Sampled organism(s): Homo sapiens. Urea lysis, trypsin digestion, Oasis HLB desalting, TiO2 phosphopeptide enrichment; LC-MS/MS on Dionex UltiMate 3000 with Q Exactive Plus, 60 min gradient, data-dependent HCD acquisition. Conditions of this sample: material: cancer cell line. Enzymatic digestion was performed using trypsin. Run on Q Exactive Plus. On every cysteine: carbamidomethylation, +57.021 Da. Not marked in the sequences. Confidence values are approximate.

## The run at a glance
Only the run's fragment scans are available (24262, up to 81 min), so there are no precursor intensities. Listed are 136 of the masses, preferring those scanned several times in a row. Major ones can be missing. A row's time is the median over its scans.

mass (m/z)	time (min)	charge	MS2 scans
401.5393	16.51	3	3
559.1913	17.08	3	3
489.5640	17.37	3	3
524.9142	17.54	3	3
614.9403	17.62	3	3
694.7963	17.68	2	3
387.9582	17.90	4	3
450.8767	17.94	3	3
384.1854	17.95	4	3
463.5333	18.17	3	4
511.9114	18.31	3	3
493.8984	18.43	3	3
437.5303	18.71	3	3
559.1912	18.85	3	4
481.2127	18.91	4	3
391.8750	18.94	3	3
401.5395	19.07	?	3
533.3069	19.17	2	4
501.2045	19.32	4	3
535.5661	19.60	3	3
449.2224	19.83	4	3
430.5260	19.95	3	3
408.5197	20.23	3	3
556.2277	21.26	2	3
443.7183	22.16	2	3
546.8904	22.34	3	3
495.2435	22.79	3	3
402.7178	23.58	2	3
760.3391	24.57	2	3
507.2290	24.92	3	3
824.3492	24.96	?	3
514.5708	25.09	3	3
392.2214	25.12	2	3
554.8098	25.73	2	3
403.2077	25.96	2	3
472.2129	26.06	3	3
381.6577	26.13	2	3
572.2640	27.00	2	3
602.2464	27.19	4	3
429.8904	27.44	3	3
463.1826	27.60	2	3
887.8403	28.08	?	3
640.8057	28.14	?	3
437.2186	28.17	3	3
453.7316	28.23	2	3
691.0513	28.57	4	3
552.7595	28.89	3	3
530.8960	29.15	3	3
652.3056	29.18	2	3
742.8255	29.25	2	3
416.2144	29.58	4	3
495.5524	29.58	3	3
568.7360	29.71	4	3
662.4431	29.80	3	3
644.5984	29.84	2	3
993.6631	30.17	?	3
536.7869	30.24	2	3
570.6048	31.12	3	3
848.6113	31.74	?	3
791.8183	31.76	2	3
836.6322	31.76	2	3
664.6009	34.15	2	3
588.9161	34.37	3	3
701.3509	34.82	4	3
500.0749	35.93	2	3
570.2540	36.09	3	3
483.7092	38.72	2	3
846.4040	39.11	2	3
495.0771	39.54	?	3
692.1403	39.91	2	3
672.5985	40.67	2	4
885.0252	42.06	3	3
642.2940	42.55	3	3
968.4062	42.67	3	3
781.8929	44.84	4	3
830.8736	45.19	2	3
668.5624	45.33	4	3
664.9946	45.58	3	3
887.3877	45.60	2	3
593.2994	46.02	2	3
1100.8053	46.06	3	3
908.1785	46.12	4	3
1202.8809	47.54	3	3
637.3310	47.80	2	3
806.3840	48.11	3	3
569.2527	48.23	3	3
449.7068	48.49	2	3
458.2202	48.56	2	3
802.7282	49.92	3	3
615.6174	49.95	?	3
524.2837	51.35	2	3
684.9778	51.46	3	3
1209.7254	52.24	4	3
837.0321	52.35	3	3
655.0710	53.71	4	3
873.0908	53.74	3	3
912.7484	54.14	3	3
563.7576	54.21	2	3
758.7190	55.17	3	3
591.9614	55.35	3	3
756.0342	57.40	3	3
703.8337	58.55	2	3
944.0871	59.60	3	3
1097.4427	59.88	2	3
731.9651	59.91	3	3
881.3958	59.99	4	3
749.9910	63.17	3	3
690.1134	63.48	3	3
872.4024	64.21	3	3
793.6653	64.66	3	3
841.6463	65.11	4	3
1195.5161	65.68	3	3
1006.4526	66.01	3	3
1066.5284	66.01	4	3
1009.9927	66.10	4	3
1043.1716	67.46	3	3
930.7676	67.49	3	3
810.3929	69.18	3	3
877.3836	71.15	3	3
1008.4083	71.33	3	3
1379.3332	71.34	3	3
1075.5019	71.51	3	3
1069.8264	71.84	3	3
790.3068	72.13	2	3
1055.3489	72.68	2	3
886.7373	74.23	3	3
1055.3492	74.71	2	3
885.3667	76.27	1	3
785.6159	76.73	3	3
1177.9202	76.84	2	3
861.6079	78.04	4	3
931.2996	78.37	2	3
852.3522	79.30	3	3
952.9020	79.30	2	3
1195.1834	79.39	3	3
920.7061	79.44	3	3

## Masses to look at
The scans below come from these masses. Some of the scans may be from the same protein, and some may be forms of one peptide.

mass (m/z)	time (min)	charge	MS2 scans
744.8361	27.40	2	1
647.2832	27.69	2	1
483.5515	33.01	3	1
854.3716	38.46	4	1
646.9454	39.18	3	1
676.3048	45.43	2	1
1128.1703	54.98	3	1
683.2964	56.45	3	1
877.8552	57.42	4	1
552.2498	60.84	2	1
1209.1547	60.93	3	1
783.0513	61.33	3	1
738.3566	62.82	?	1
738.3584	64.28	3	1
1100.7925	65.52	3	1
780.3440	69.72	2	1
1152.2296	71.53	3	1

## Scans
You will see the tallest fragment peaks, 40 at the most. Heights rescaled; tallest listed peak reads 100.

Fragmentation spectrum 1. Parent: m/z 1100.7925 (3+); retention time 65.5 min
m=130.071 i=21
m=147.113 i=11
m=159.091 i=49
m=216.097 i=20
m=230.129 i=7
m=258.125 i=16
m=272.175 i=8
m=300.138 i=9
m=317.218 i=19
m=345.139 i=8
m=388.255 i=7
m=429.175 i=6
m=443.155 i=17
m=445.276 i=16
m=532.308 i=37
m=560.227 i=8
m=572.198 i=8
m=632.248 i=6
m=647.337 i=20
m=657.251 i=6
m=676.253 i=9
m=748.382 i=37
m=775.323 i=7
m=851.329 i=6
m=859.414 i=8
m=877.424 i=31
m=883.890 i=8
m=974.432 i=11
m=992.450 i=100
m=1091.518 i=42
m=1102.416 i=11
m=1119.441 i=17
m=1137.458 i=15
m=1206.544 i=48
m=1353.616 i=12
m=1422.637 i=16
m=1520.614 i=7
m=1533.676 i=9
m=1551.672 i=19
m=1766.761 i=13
Candidate: WAYNNSDGGTAWISQES(+79.97)FDVDETDSGAGLK (high)
Protein: DNA fragmentation factor subunit alpha (DFFA, O00273)
Interpreted peaks: 992.45 [y10] | 159.09 [imm. W] | 1206.54 [y12] | 1091.52 [y11] | 532.31 [y6] | 748.38 [y8] | 877.42 [y9] | 216.10 [SQ internal] | 647.34 [y7] | 317.22 [y3] | 1551.67 [y15-H3PO4] | 1119.44 [b11-H2O] | 258.13 [b2] | 1422.64 [y14-H3PO4] | 445.28 [y5] | 1137.46 [b11] | 1766.76 [y17-H3PO4] | 1353.62 [y13] | 147.11 [y1] | 974.43 [y10-H2O] | 345.14 [SQE internal] | 859.41 [y9-H2O] | 883.89 [y17-H3PO4 2+] | 230.13 [a2] | 1520.61 [y14] | 388.26 [y4] | 851.33 [b7] | 632.25 [b5-NH3]

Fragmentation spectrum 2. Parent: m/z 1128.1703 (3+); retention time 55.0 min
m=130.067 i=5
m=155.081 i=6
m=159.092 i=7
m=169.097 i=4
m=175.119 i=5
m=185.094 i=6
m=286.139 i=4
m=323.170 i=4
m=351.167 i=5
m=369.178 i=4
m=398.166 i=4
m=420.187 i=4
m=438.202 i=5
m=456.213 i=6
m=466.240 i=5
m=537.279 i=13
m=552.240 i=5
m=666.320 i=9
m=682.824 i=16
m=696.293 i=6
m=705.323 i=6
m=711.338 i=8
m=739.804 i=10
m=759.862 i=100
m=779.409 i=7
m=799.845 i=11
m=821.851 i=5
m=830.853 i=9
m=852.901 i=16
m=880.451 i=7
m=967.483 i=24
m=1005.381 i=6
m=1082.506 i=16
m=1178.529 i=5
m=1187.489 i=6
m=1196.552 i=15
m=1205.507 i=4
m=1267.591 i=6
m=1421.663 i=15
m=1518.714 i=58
Candidate: SPTTS(+79.97)PIYHNGQDLSWPGPANDSTLEAQYR (moderate) / SPTTSPIY(+79.97)HNGQDLSWPGPANDSTLEAQYR (very low) / SPTT(+79.97)SPIYHNGQDLSWPGPANDSTLEAQYR (very low)
Same sequence; the site is what is uncertain.
Protein: Docking protein 3 (DOK3, Q7L591)
Interpreted peaks for the first candidate: 759.86 [y14 2+] | 1518.71 [y14] | 967.48 [y8] | 852.90 [y15 2+] | 682.82 [y12 2+] | 1082.51 [y9] | 1421.66 [y13] | 1196.55 [y10] | 537.28 [y4] | 739.80 [b13 2+] | 666.32 [y5] | 830.85 [b15-H2O 2+] | 711.34 [y13 2+] | 880.45 [y7] | 779.41 [y6] | 159.09 [imm. W] | 456.21 [b5-H3PO4] | 1267.59 [y11] | 185.09 [b2] | 155.08 [PG internal] | 552.24 [PGPAND internal] | 175.12 [y1] | 466.24 [y3] | 286.14 [b3] | 323.17 [PGPA internal] | 369.18 [b4-H2O] | 398.17 [PAND internal] | 169.10 [PA internal]

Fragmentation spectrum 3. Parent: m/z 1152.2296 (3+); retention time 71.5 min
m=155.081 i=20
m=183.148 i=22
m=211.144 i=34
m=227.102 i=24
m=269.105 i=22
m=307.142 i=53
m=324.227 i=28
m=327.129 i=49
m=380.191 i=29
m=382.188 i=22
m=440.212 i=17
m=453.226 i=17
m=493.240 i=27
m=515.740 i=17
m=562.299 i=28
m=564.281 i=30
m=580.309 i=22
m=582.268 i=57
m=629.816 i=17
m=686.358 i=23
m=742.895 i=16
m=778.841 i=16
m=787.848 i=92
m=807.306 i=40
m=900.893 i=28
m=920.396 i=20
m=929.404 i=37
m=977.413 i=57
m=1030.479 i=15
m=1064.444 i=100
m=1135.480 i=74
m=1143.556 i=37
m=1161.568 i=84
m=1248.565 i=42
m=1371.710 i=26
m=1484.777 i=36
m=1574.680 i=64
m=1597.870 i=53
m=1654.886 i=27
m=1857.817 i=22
Candidate: MHLAEPGPQSLPLLLGPEPNDLASGLY(+79.97)ASVCK (very high)
Protein: Docking protein 3 (DOK3, Q7L591)
Interpreted peaks: 1064.44 [y9] | 787.85 [y14 2+] | 1161.57 [b11] | 1135.48 [y10] | 1574.68 [y14] | 977.41 [y8] | 582.27 [b5] | 307.14 [y2] | 1597.87 [b15] | 327.13 [PND internal] | 1248.57 [y11] | 807.31 [y6] | 929.40 [y17 2+] | 1143.56 [b11-H2O] | 1484.78 [b14] | 211.14 [LP internal] | 564.28 [y5] | 380.19 [PGPQ internal] | 900.89 [y16 2+] | 324.23 [LPL internal] | 493.24 [y4] | 1654.89 [b16] | 1371.71 [b13] | 227.10 [EP internal] | 686.36 [b13 2+] | 183.15 [LP-CO internal] | 382.19 [b3] | 269.11 [b2] | 580.31 [PGPQSL internal] | 1857.82 [y17] | 155.08 [PG internal] | 920.40 [y7] | 453.23 [b4] | 629.82 [b12 2+] | 515.74 [b10-H2O 2+] | 440.21 [PNDL internal] | 742.90 [b14 2+] | 778.84 [y14-H2O 2+] | 1030.48 [b10-H2O]

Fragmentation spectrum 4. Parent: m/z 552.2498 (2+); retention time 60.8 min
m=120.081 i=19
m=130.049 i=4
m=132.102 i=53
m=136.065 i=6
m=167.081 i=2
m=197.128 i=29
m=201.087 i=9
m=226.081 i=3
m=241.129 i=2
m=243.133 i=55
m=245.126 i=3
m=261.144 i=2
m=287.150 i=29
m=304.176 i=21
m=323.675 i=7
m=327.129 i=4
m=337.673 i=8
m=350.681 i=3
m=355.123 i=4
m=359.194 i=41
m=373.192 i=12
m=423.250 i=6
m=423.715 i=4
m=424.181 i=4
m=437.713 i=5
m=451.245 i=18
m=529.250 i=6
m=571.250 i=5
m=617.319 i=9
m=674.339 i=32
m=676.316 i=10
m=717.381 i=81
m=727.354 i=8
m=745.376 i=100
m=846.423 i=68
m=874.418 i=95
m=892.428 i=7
Candidate: FRFPS(+79.97)GAEL (very high)
Protein: Transmembrane channel-like protein 8 (TMC8, Q8IU68)
Interpreted peaks: 745.38 [b7-H3PO4] | 874.42 [b8-H3PO4] | 243.13 [y2-H2O] | 132.10 [y1] | 674.34 [b6-H3PO4] | 287.15 [b2-NH3] | 304.18 [b2] | 120.08 [imm. F] | 451.25 [b3] | 373.19 [b7-H3PO4 2+] | 617.32 [b5-H3PO4] | 201.09 [AE internal] | 337.67 [b6-H3PO4 2+] | 423.25 [a3] | 437.71 [b8-H3PO4 2+] | 245.13 [FP internal] | 261.14 [y2]

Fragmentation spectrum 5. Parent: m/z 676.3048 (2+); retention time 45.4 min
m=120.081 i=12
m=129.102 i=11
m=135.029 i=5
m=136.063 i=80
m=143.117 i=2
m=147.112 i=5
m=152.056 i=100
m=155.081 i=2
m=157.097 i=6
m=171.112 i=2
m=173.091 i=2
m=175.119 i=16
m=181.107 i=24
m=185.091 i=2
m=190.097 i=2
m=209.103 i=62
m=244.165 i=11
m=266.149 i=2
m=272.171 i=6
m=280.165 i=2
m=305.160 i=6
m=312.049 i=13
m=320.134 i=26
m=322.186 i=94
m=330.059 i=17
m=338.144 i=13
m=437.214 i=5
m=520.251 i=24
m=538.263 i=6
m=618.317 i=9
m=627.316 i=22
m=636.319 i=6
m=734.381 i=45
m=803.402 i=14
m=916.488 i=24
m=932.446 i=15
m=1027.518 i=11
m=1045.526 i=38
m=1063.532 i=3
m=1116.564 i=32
Candidate: HAELS(+79.97)PVTDFR (very high)
Protein: Splicing factor U2AF 35 kDa subunit (U2AF1, Q01081)
Interpreted peaks: 322.19 [y2] | 209.10 [b2] | 734.38 [y6] | 1045.53 [y9-H3PO4] | 1116.56 [y10-H3PO4] | 320.13 [b3-H2O] | 916.49 [y8-H3PO4] | 520.25 [b5-H3PO4] | 181.11 [a2] | 627.32 [precursor-H3PO4 2+] | 175.12 [y1] | 932.45 [b9-H3PO4] | 803.40 [y7-H3PO4] | 338.14 [b3] | 120.08 [imm. F] | 305.16 [y2-NH3] | 538.26 [y4] | 437.21 [y3]

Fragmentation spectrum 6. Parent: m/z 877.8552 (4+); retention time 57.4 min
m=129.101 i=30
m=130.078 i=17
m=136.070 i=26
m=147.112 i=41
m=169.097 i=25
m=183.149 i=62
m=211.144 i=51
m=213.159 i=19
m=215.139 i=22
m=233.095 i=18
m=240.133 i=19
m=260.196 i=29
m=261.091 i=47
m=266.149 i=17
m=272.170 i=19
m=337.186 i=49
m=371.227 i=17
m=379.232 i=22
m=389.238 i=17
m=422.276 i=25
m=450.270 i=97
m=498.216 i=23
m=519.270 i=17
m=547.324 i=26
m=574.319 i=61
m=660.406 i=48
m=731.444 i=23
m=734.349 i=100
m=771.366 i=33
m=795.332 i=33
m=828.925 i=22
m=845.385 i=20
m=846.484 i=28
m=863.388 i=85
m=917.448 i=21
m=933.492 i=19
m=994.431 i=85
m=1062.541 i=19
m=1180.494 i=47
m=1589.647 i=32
Candidate: LPPAAPIADSENNNSTMAS(+79.97)AS(+79.97)EGEMECGQELK (very low) / LPPAAPIADSENNNS(+79.97)TMAS(+79.97)ASEGEMECGQELK (very low) / LPPAAPIADSENNNS(+79.97)T(+79.97)MASASEGEMECGQELK (very low) / LPPAAPIADSENNNS(+79.97)TMASAS(+79.97)EGEMECGQELK (very low)
Same sequence; the site is what is uncertain.
Protein: E3 ubiquitin-protein ligase RNF213 (RNF213, Q63HN8), if the peptide is right
Interpreted peaks for the first candidate: 734.35 [y6] | 450.27 [b5] | 863.39 [y7] | 994.43 [y8] | 183.15 [a2] | 574.32 [y5] | 211.14 [b2] | 337.19 [PPAA internal] | 660.41 [b7] | 1180.49 [y10] | 261.09 [EM internal] | 147.11 [y1] | 129.10 [y1-H2O] | 260.20 [y2] | 547.32 [b6] | 169.10 [PA internal] | 422.28 [a5] | 731.44 [b8] | 379.23 [b4] | 845.39 [y7-H2O] | 240.13 [PAA internal] | 1062.54 [b11] | 233.10 [TM internal] | 266.15 [PPA internal] | 371.23 [y3-H2O] | 389.24 [y3]

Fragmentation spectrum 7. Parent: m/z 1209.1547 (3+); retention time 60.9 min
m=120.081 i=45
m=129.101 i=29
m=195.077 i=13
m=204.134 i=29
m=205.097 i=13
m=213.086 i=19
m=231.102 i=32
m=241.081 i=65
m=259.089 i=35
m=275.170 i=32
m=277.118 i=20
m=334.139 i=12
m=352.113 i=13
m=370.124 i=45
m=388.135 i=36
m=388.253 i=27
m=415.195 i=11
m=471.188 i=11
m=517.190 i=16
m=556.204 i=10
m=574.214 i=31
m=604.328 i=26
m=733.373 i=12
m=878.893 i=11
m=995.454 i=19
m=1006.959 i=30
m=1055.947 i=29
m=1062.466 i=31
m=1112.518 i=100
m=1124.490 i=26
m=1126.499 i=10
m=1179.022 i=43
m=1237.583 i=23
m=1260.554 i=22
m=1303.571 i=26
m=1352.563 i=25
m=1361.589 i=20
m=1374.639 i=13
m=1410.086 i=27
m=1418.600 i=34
Candidate: EEEFGVDDSYSEQGAQDS(+79.97)PTHLEMMESELAGK (high)
Protein: A-kinase anchor protein 9 (AKAP9, Q99996)
Interpreted peaks: 241.08 [b2-H2O] | 370.12 [b3-H2O] | 120.08 [imm. F] | 1179.02 [y22-H3PO4 2+] | 388.14 [b3] | 259.09 [b2] | 275.17 [y3] | 231.10 [a2] | 574.21 [b5-H2O] | 1006.96 [y19-H3PO4 2+] | 129.10 [y1-H2O] | 1055.95 [y19 2+] | 204.13 [y2] | 388.25 [y4] | 604.33 [y6] | 1124.49 [y10] | 1237.58 [y11] | 1260.55 [y23-H3PO4 2+] | 1361.59 [y25-H3PO4 2+] | 277.12 [EF internal] | 995.45 [y9] | 517.19 [b4-H2O] | 1374.64 [y12] | 205.10 [FG internal] | 733.37 [y7] | 334.14 [EFG internal] | 878.89 [y16-H3PO4 2+]

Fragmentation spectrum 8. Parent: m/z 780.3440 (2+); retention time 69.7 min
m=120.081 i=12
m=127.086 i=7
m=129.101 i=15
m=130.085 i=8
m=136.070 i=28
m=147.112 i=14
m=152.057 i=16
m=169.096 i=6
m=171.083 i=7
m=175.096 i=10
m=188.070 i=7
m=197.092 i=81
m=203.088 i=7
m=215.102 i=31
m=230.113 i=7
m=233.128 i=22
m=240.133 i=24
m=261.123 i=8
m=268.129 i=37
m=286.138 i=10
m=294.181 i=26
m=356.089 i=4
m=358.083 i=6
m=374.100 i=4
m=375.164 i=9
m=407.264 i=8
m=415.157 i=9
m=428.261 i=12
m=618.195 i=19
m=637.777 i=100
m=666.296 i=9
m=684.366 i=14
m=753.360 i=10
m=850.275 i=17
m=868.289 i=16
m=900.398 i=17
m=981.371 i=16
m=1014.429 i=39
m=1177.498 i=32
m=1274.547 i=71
Candidate: (+42.01)-ATAPYNY(+79.97)SYIFK (moderate) / (+42.01)-ATAPYNYSY(+79.97)IFK (very low)
Same sequence; the site is what is uncertain.
Protein: Ras-related protein Rab-14 (RAB14, P61106)
Interpreted peaks for the first candidate: 637.78 [y9 2+] | 197.09 [b2-H2O] | 1274.55 [y9] | 1014.43 [y7] | 268.13 [b3-H2O] | 1177.50 [y8] | 215.10 [b2] | 294.18 [y2] | 233.13 [PY-CO internal] | 618.20 [PYNY(+79.97) internal] | 868.29 [PYNY(+79.97)SY internal] | 129.10 [y1-H2O] | 147.11 [y1] | 120.08 [imm. F] | 286.14 [b3] | 375.16 [PYN internal] | 261.12 [PY internal] | 130.09 [y1-NH3] | 407.26 [y3] | 169.10 [AP internal]

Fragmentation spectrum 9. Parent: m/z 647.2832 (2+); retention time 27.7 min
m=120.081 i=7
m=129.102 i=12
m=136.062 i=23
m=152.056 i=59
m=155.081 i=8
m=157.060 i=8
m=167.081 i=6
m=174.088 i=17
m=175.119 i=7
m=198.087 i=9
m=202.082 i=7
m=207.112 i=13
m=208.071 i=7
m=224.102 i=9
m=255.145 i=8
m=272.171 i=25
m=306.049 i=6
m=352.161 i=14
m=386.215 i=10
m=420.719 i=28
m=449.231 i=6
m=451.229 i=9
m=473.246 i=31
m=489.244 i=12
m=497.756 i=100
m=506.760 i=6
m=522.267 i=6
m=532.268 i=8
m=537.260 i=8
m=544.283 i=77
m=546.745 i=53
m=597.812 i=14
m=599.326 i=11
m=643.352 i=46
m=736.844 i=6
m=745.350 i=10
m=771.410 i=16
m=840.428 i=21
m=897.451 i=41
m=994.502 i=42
Candidate: NSPGS(+79.97)QVASNPR (very high)
Protein: 5'-3' exoribonuclease 2 (XRN2, Q9H0D6)
Interpreted peaks: 497.76 [y10-H3PO4 2+] | 544.28 [y5] | 546.75 [y10 2+] | 643.35 [y6] | 994.50 [y10-H3PO4] | 897.45 [y9-H3PO4] | 473.25 [y4] | 420.72 [y8-H3PO4 2+] | 272.17 [y2] | 840.43 [y8-H3PO4] | 174.09 [a2] | 771.41 [y7] | 386.22 [y3] | 155.08 [PG internal] | 255.15 [y2-NH3] | 175.12 [y1] | 202.08 [b2] | 449.23 [y9-H3PO4 2+]

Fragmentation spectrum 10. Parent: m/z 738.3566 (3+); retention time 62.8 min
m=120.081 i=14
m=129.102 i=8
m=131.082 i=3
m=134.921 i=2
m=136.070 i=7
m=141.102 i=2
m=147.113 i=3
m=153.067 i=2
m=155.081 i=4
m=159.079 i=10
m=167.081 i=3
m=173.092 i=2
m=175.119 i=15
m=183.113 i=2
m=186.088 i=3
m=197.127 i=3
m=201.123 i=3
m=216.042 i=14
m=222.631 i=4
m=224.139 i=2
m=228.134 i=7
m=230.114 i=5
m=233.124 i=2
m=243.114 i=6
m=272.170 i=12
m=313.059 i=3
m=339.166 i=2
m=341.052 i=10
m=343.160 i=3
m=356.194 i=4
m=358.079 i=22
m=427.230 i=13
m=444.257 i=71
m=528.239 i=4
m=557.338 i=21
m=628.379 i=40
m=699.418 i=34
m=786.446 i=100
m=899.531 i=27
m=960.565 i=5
Candidate: Y(+79.97)NSTAGIGDLNQLSAAIPATR (low) / YNS(+79.97)TAGIGDLNQLSAAIPATR (very low) / YNST(+79.97)AGIGDLNQLSAAIPATR (very low)
Same sequence; the site is what is uncertain.
Protein: Copine-8 (CPNE8, Q86YQ8)
Interpreted peaks for the first candidate: 786.45 [y8] | 444.26 [y4] | 628.38 [y6] | 699.42 [y7] | 899.53 [y9] | 358.08 [b2] | 557.34 [y5] | 175.12 [y1] | 216.04 [a1] | 427.23 [y4-NH3] | 341.05 [b2-NH3] | 228.13 [LN internal] | 230.11 [TAG internal] | 222.63 [y4 2+] | 155.08 [TA-H2O internal] | 356.19 [LNQ internal] | 201.12 [LS internal] | 343.16 [DLN internal] | 183.11 [LS-H2O internal] | 173.09 [TA internal]

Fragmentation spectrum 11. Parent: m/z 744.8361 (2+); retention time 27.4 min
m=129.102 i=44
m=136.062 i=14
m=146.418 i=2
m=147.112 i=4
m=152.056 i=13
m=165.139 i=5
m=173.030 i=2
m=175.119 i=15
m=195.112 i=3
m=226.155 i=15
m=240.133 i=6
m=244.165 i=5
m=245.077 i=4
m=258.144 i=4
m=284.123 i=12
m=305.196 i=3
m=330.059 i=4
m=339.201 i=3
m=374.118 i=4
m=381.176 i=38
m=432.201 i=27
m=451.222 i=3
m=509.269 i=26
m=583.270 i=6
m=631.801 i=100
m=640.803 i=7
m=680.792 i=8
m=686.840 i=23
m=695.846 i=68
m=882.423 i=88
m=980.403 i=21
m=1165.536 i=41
Candidate: KPPADPAAAAS(+79.97)PCR (high)
Protein: Egl nine homolog 1 (EGLN1, Q9GZT9)
Interpreted peaks: 631.80 [y13-H3PO4 2+] | 882.42 [y9-H3PO4] | 695.85 [precursor-H3PO4 2+] | 1165.54 [y12-H3PO4] | 381.18 [PPAD internal] | 432.20 [y3] | 509.27 [b5] | 980.40 [y9] | 226.16 [b2] | 175.12 [y1] | 284.12 [PAD internal] | 680.79 [y13 2+] | 583.27 [y12-H3PO4 2+] | 240.13 [PAA internal] | 305.20 [b3-H2O] | 195.11 [PP internal]

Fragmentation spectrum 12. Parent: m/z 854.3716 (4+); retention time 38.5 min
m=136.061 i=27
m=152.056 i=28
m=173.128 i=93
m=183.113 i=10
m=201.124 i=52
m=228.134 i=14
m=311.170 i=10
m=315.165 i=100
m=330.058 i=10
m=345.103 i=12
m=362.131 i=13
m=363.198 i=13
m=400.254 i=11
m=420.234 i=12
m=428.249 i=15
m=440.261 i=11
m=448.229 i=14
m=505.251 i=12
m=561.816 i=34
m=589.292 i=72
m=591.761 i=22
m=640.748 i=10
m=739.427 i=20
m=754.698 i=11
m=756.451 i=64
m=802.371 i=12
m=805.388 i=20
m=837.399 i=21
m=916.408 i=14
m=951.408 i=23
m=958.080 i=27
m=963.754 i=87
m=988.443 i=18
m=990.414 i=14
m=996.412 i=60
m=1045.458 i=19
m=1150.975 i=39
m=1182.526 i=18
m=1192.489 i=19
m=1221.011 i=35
Candidate: SLNIPVNHGPQEESCGSSQLHENSGS(+79.97)PETSR (moderate) / SLNIPVNHGPQEESCGSSQLHENS(+79.97)GSPETSR (very low)
Same sequence; the site is what is uncertain.
Protein: Receptor-interacting serine/threonine-protein kinase 2 (RIPK2, O43353)
Interpreted peaks for the first candidate: 315.17 [b3] | 173.13 [a2] | 589.29 [y5] | 996.41 [y27 3+] | 201.12 [b2] | 951.41 [y18-H3PO4 2+] | 591.76 [y11-H3PO4 2+] | 1045.46 [y10-H3PO4] | 428.25 [b4] | 916.41 [y9-H3PO4] | 228.13 [LN internal] | 448.23 [PVNH internal] | 363.20 [y3] | 802.37 [y8-H3PO4] | 505.25 [PVNHG internal] | 400.25 [a4] | 311.17 [PVN internal] | 183.11 [b2-H2O] | 640.75 [y11 2+]

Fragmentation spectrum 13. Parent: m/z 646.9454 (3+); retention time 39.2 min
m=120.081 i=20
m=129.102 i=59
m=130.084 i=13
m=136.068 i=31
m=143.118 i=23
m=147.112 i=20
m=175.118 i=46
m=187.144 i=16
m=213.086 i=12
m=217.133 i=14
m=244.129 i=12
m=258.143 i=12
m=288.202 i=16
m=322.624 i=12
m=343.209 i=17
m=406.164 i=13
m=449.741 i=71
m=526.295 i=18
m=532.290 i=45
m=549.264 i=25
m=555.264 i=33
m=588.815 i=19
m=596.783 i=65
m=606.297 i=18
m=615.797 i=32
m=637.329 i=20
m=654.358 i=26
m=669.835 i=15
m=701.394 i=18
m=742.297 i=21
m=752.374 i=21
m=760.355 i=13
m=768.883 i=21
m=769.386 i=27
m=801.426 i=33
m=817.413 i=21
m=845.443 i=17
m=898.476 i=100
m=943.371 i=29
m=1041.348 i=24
Candidate: KDEES(+79.97)GGGSNPFQHLEK (low) / KDEESGGGS(+79.97)NPFQHLEK (very low)
Same sequence; the site is what is uncertain.
Protein: Coatomer subunit gamma-1 (COPG1, Q9Y678)
Interpreted peaks for the first candidate: 898.48 [y7] | 449.74 [y7 2+] | 129.10 [y1-H2O] | 801.43 [y6] | 943.37 [b10-H3PO4] | 654.36 [y5] | 1041.35 [b10] | 742.30 [b8-H3PO4] | 752.37 [PFQHLE internal] | 120.08 [imm. F] | 637.33 [y5-NH3] | 147.11 [y1] | 526.30 [y4] | 258.14 [y2-H2O] | 244.13 [b2]

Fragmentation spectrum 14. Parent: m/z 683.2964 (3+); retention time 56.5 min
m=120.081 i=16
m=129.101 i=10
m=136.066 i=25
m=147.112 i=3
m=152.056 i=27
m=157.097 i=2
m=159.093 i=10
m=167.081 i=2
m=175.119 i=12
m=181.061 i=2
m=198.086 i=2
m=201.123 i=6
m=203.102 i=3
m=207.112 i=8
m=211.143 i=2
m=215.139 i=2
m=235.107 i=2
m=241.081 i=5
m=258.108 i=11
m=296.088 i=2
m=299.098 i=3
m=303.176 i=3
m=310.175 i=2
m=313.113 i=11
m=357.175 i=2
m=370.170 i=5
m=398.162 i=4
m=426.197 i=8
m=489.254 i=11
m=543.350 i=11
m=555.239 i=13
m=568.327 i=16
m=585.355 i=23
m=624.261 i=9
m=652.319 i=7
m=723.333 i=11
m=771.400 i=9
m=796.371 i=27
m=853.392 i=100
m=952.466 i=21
Candidate: S(+79.97)QDLESVQEVGGSYWQR (very high)
Protein: HEAT repeat-containing protein 1 (HEATR1, Q9H583)
Interpreted peaks: 853.39 [y7] | 796.37 [y6] | 952.47 [y8] | 555.24 [b5-H3PO4] | 175.12 [y1] | 313.11 [b3-H3PO4] | 489.25 [y3] | 258.11 [QE internal] | 129.10 [VG-CO internal] | 159.09 [imm. W] | 426.20 [b4-H3PO4] | 652.32 [y4] | 303.18 [y2] | 198.09 [b2-H3PO4] | 157.10 [VG internal] | 357.18 [QDL internal]

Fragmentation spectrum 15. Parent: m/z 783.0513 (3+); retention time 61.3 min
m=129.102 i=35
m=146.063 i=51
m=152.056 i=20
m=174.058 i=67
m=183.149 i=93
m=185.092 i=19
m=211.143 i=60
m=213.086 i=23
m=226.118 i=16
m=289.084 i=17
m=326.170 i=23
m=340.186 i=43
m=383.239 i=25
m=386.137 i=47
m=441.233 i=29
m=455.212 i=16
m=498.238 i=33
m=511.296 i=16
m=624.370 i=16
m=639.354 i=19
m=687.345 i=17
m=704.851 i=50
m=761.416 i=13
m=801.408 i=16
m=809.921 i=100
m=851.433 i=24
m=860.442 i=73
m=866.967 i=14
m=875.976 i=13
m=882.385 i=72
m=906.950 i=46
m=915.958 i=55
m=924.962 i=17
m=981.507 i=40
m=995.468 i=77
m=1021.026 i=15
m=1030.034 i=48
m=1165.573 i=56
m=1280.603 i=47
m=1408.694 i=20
Candidate: (+42.01)-MDPLETPIKDGILY(+79.97)QQHVK (very high)
Protein: Docking protein 3 (DOK3, Q7L591)
Interpreted peaks: 809.92 [y13 2+] | 183.15 [PL-CO internal] | 995.47 [y7] | 860.44 [y14 2+] | 882.39 [y6] | 174.06 [b1] | 211.14 [PL internal] | 1165.57 [y9] | 915.96 [y15-H2O 2+] | 146.06 [a1] | 704.85 [y11 2+] | 1030.03 [y17 2+] | 386.14 [b3] | 1280.60 [y10] | 340.19 [PLE internal] | 981.51 [y16 2+] | 129.10 [y1-H2O] | 498.24 [y7 2+] | 441.23 [PLET internal] | 383.24 [y3] | 851.43 [y14-H2O 2+] | 213.09 [DP internal] | 326.17 [DPL internal] | 1408.69 [y11] | 185.09 [DP-CO internal] | 639.35 [y5] | 289.08 [b2] | 924.96 [y15 2+] | 801.41 [y13-NH3 2+] | 624.37 [PIKDGI internal] | 511.30 [y4] | 455.21 [DPLE internal] | 1021.03 [y17-H2O 2+]

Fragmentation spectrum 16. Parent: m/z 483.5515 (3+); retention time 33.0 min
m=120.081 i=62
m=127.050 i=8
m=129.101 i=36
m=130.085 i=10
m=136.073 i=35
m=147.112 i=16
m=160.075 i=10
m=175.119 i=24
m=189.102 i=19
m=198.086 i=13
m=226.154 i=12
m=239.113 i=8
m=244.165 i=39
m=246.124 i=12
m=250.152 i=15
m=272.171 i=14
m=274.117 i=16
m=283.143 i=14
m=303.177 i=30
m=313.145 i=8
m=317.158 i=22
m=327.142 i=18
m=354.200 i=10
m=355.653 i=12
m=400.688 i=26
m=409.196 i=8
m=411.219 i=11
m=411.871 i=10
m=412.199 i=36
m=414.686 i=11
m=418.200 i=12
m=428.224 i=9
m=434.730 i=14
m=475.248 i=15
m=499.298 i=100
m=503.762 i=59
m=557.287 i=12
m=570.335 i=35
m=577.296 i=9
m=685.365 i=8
Candidate: AGS(+79.97)FGGAGGHAPGVAR (very high)
Protein: Heterogeneous nuclear ribonucleoprotein M (HNRNPM, P52272)
Interpreted peaks: 499.30 [y5] | 120.08 [imm. F] | 503.76 [y12 2+] | 570.34 [y6] | 175.12 [y1] | 250.15 [y5 2+] | 475.25 [y11 2+] | 198.09 [b3-H3PO4] | 411.22 [y9 2+] | 354.20 [y7 2+] | 577.30 [y13 2+]

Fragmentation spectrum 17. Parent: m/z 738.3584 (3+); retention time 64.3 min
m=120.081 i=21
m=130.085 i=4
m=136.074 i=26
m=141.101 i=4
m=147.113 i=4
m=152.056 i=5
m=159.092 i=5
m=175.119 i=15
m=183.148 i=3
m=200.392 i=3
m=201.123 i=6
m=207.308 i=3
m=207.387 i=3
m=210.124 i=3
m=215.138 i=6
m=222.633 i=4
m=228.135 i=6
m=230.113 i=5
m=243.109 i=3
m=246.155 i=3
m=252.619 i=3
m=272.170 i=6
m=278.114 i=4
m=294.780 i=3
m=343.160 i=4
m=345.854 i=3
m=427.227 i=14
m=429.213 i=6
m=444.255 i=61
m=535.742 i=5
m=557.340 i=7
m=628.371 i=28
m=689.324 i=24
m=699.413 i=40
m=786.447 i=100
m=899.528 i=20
Candidate: YNS(+79.97)TAGIGDLNQLSAAIPATR (low) / YNST(+79.97)AGIGDLNQLSAAIPATR (very low)
Same sequence; the site is what is uncertain.
Protein: Copine-8 (CPNE8, Q86YQ8)
Interpreted peaks for the first candidate: 786.45 [y8] | 444.26 [y4] | 699.41 [y7] | 628.37 [y6] | 136.07 [imm. Y] | 689.32 [b7-H3PO4] | 899.53 [y9] | 175.12 [y1] | 427.23 [y4-NH3] | 557.34 [y5] | 201.12 [LS internal] | 228.14 [LN internal] | 230.11 [TAG internal] | 343.16 [DLN internal] | 278.11 [b2] | 222.63 [y4 2+] | 243.11 [NQ internal]

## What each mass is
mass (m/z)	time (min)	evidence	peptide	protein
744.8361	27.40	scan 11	KPPADPAAAAS(+79.97)PCR	EGLN1
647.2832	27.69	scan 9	NSPGS(+79.97)QVASNPR	XRN2
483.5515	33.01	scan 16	AGS(+79.97)FGGAGGHAPGVAR	HNRNPM
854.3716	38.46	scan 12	SLNIPVNHGPQEESCGSSQLHENSGS(+79.97)PETSR (site uncertain)	RIPK2
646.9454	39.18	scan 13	KDEES(+79.97)GGGSNPFQHLEK (site uncertain)	COPG1
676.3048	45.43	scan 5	HAELS(+79.97)PVTDFR	U2AF1
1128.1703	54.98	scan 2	SPTTS(+79.97)PIYHNGQDLSWPGPANDSTLEAQYR (site uncertain)	DOK3
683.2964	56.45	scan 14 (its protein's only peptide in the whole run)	S(+79.97)QDLESVQEVGGSYWQR	HEATR1 (rests on one peptide)
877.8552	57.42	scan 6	LPPAAPIADSENNNSTMAS(+79.97)AS(+79.97)EGEMECGQELK (only a guess)	RNF213, if the peptide is right
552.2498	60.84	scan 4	FRFPS(+79.97)GAEL	TMC8
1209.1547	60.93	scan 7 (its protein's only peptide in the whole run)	EEEFGVDDSYSEQGAQDS(+79.97)PTHLEMMESELAGK	AKAP9 (rests on one peptide)
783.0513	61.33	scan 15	(+42.01)-MDPLETPIKDGILY(+79.97)QQHVK	DOK3
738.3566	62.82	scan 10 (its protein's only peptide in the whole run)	Y(+79.97)NSTAGIGDLNQLSAAIPATR (site uncertain)	CPNE8 (rests on one peptide)
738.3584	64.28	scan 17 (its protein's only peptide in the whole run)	YNS(+79.97)TAGIGDLNQLSAAIPATR (site uncertain)	CPNE8 (rests on one peptide)
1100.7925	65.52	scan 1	WAYNNSDGGTAWISQES(+79.97)FDVDETDSGAGLK	DFFA
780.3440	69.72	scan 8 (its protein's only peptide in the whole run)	(+42.01)-ATAPYNY(+79.97)SYIFK (site uncertain)	RAB14 (rests on one peptide)
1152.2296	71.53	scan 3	MHLAEPGPQSLPLLLGPEPNDLASGLY(+79.97)ASVCK	DOK3

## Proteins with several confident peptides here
- Scans 2, 3 and 15: 3 peptides of Docking protein 3 (DOK3, Q7L591). These scans cover residues 57-75, 355-386 and 425-454 of its 496 residues.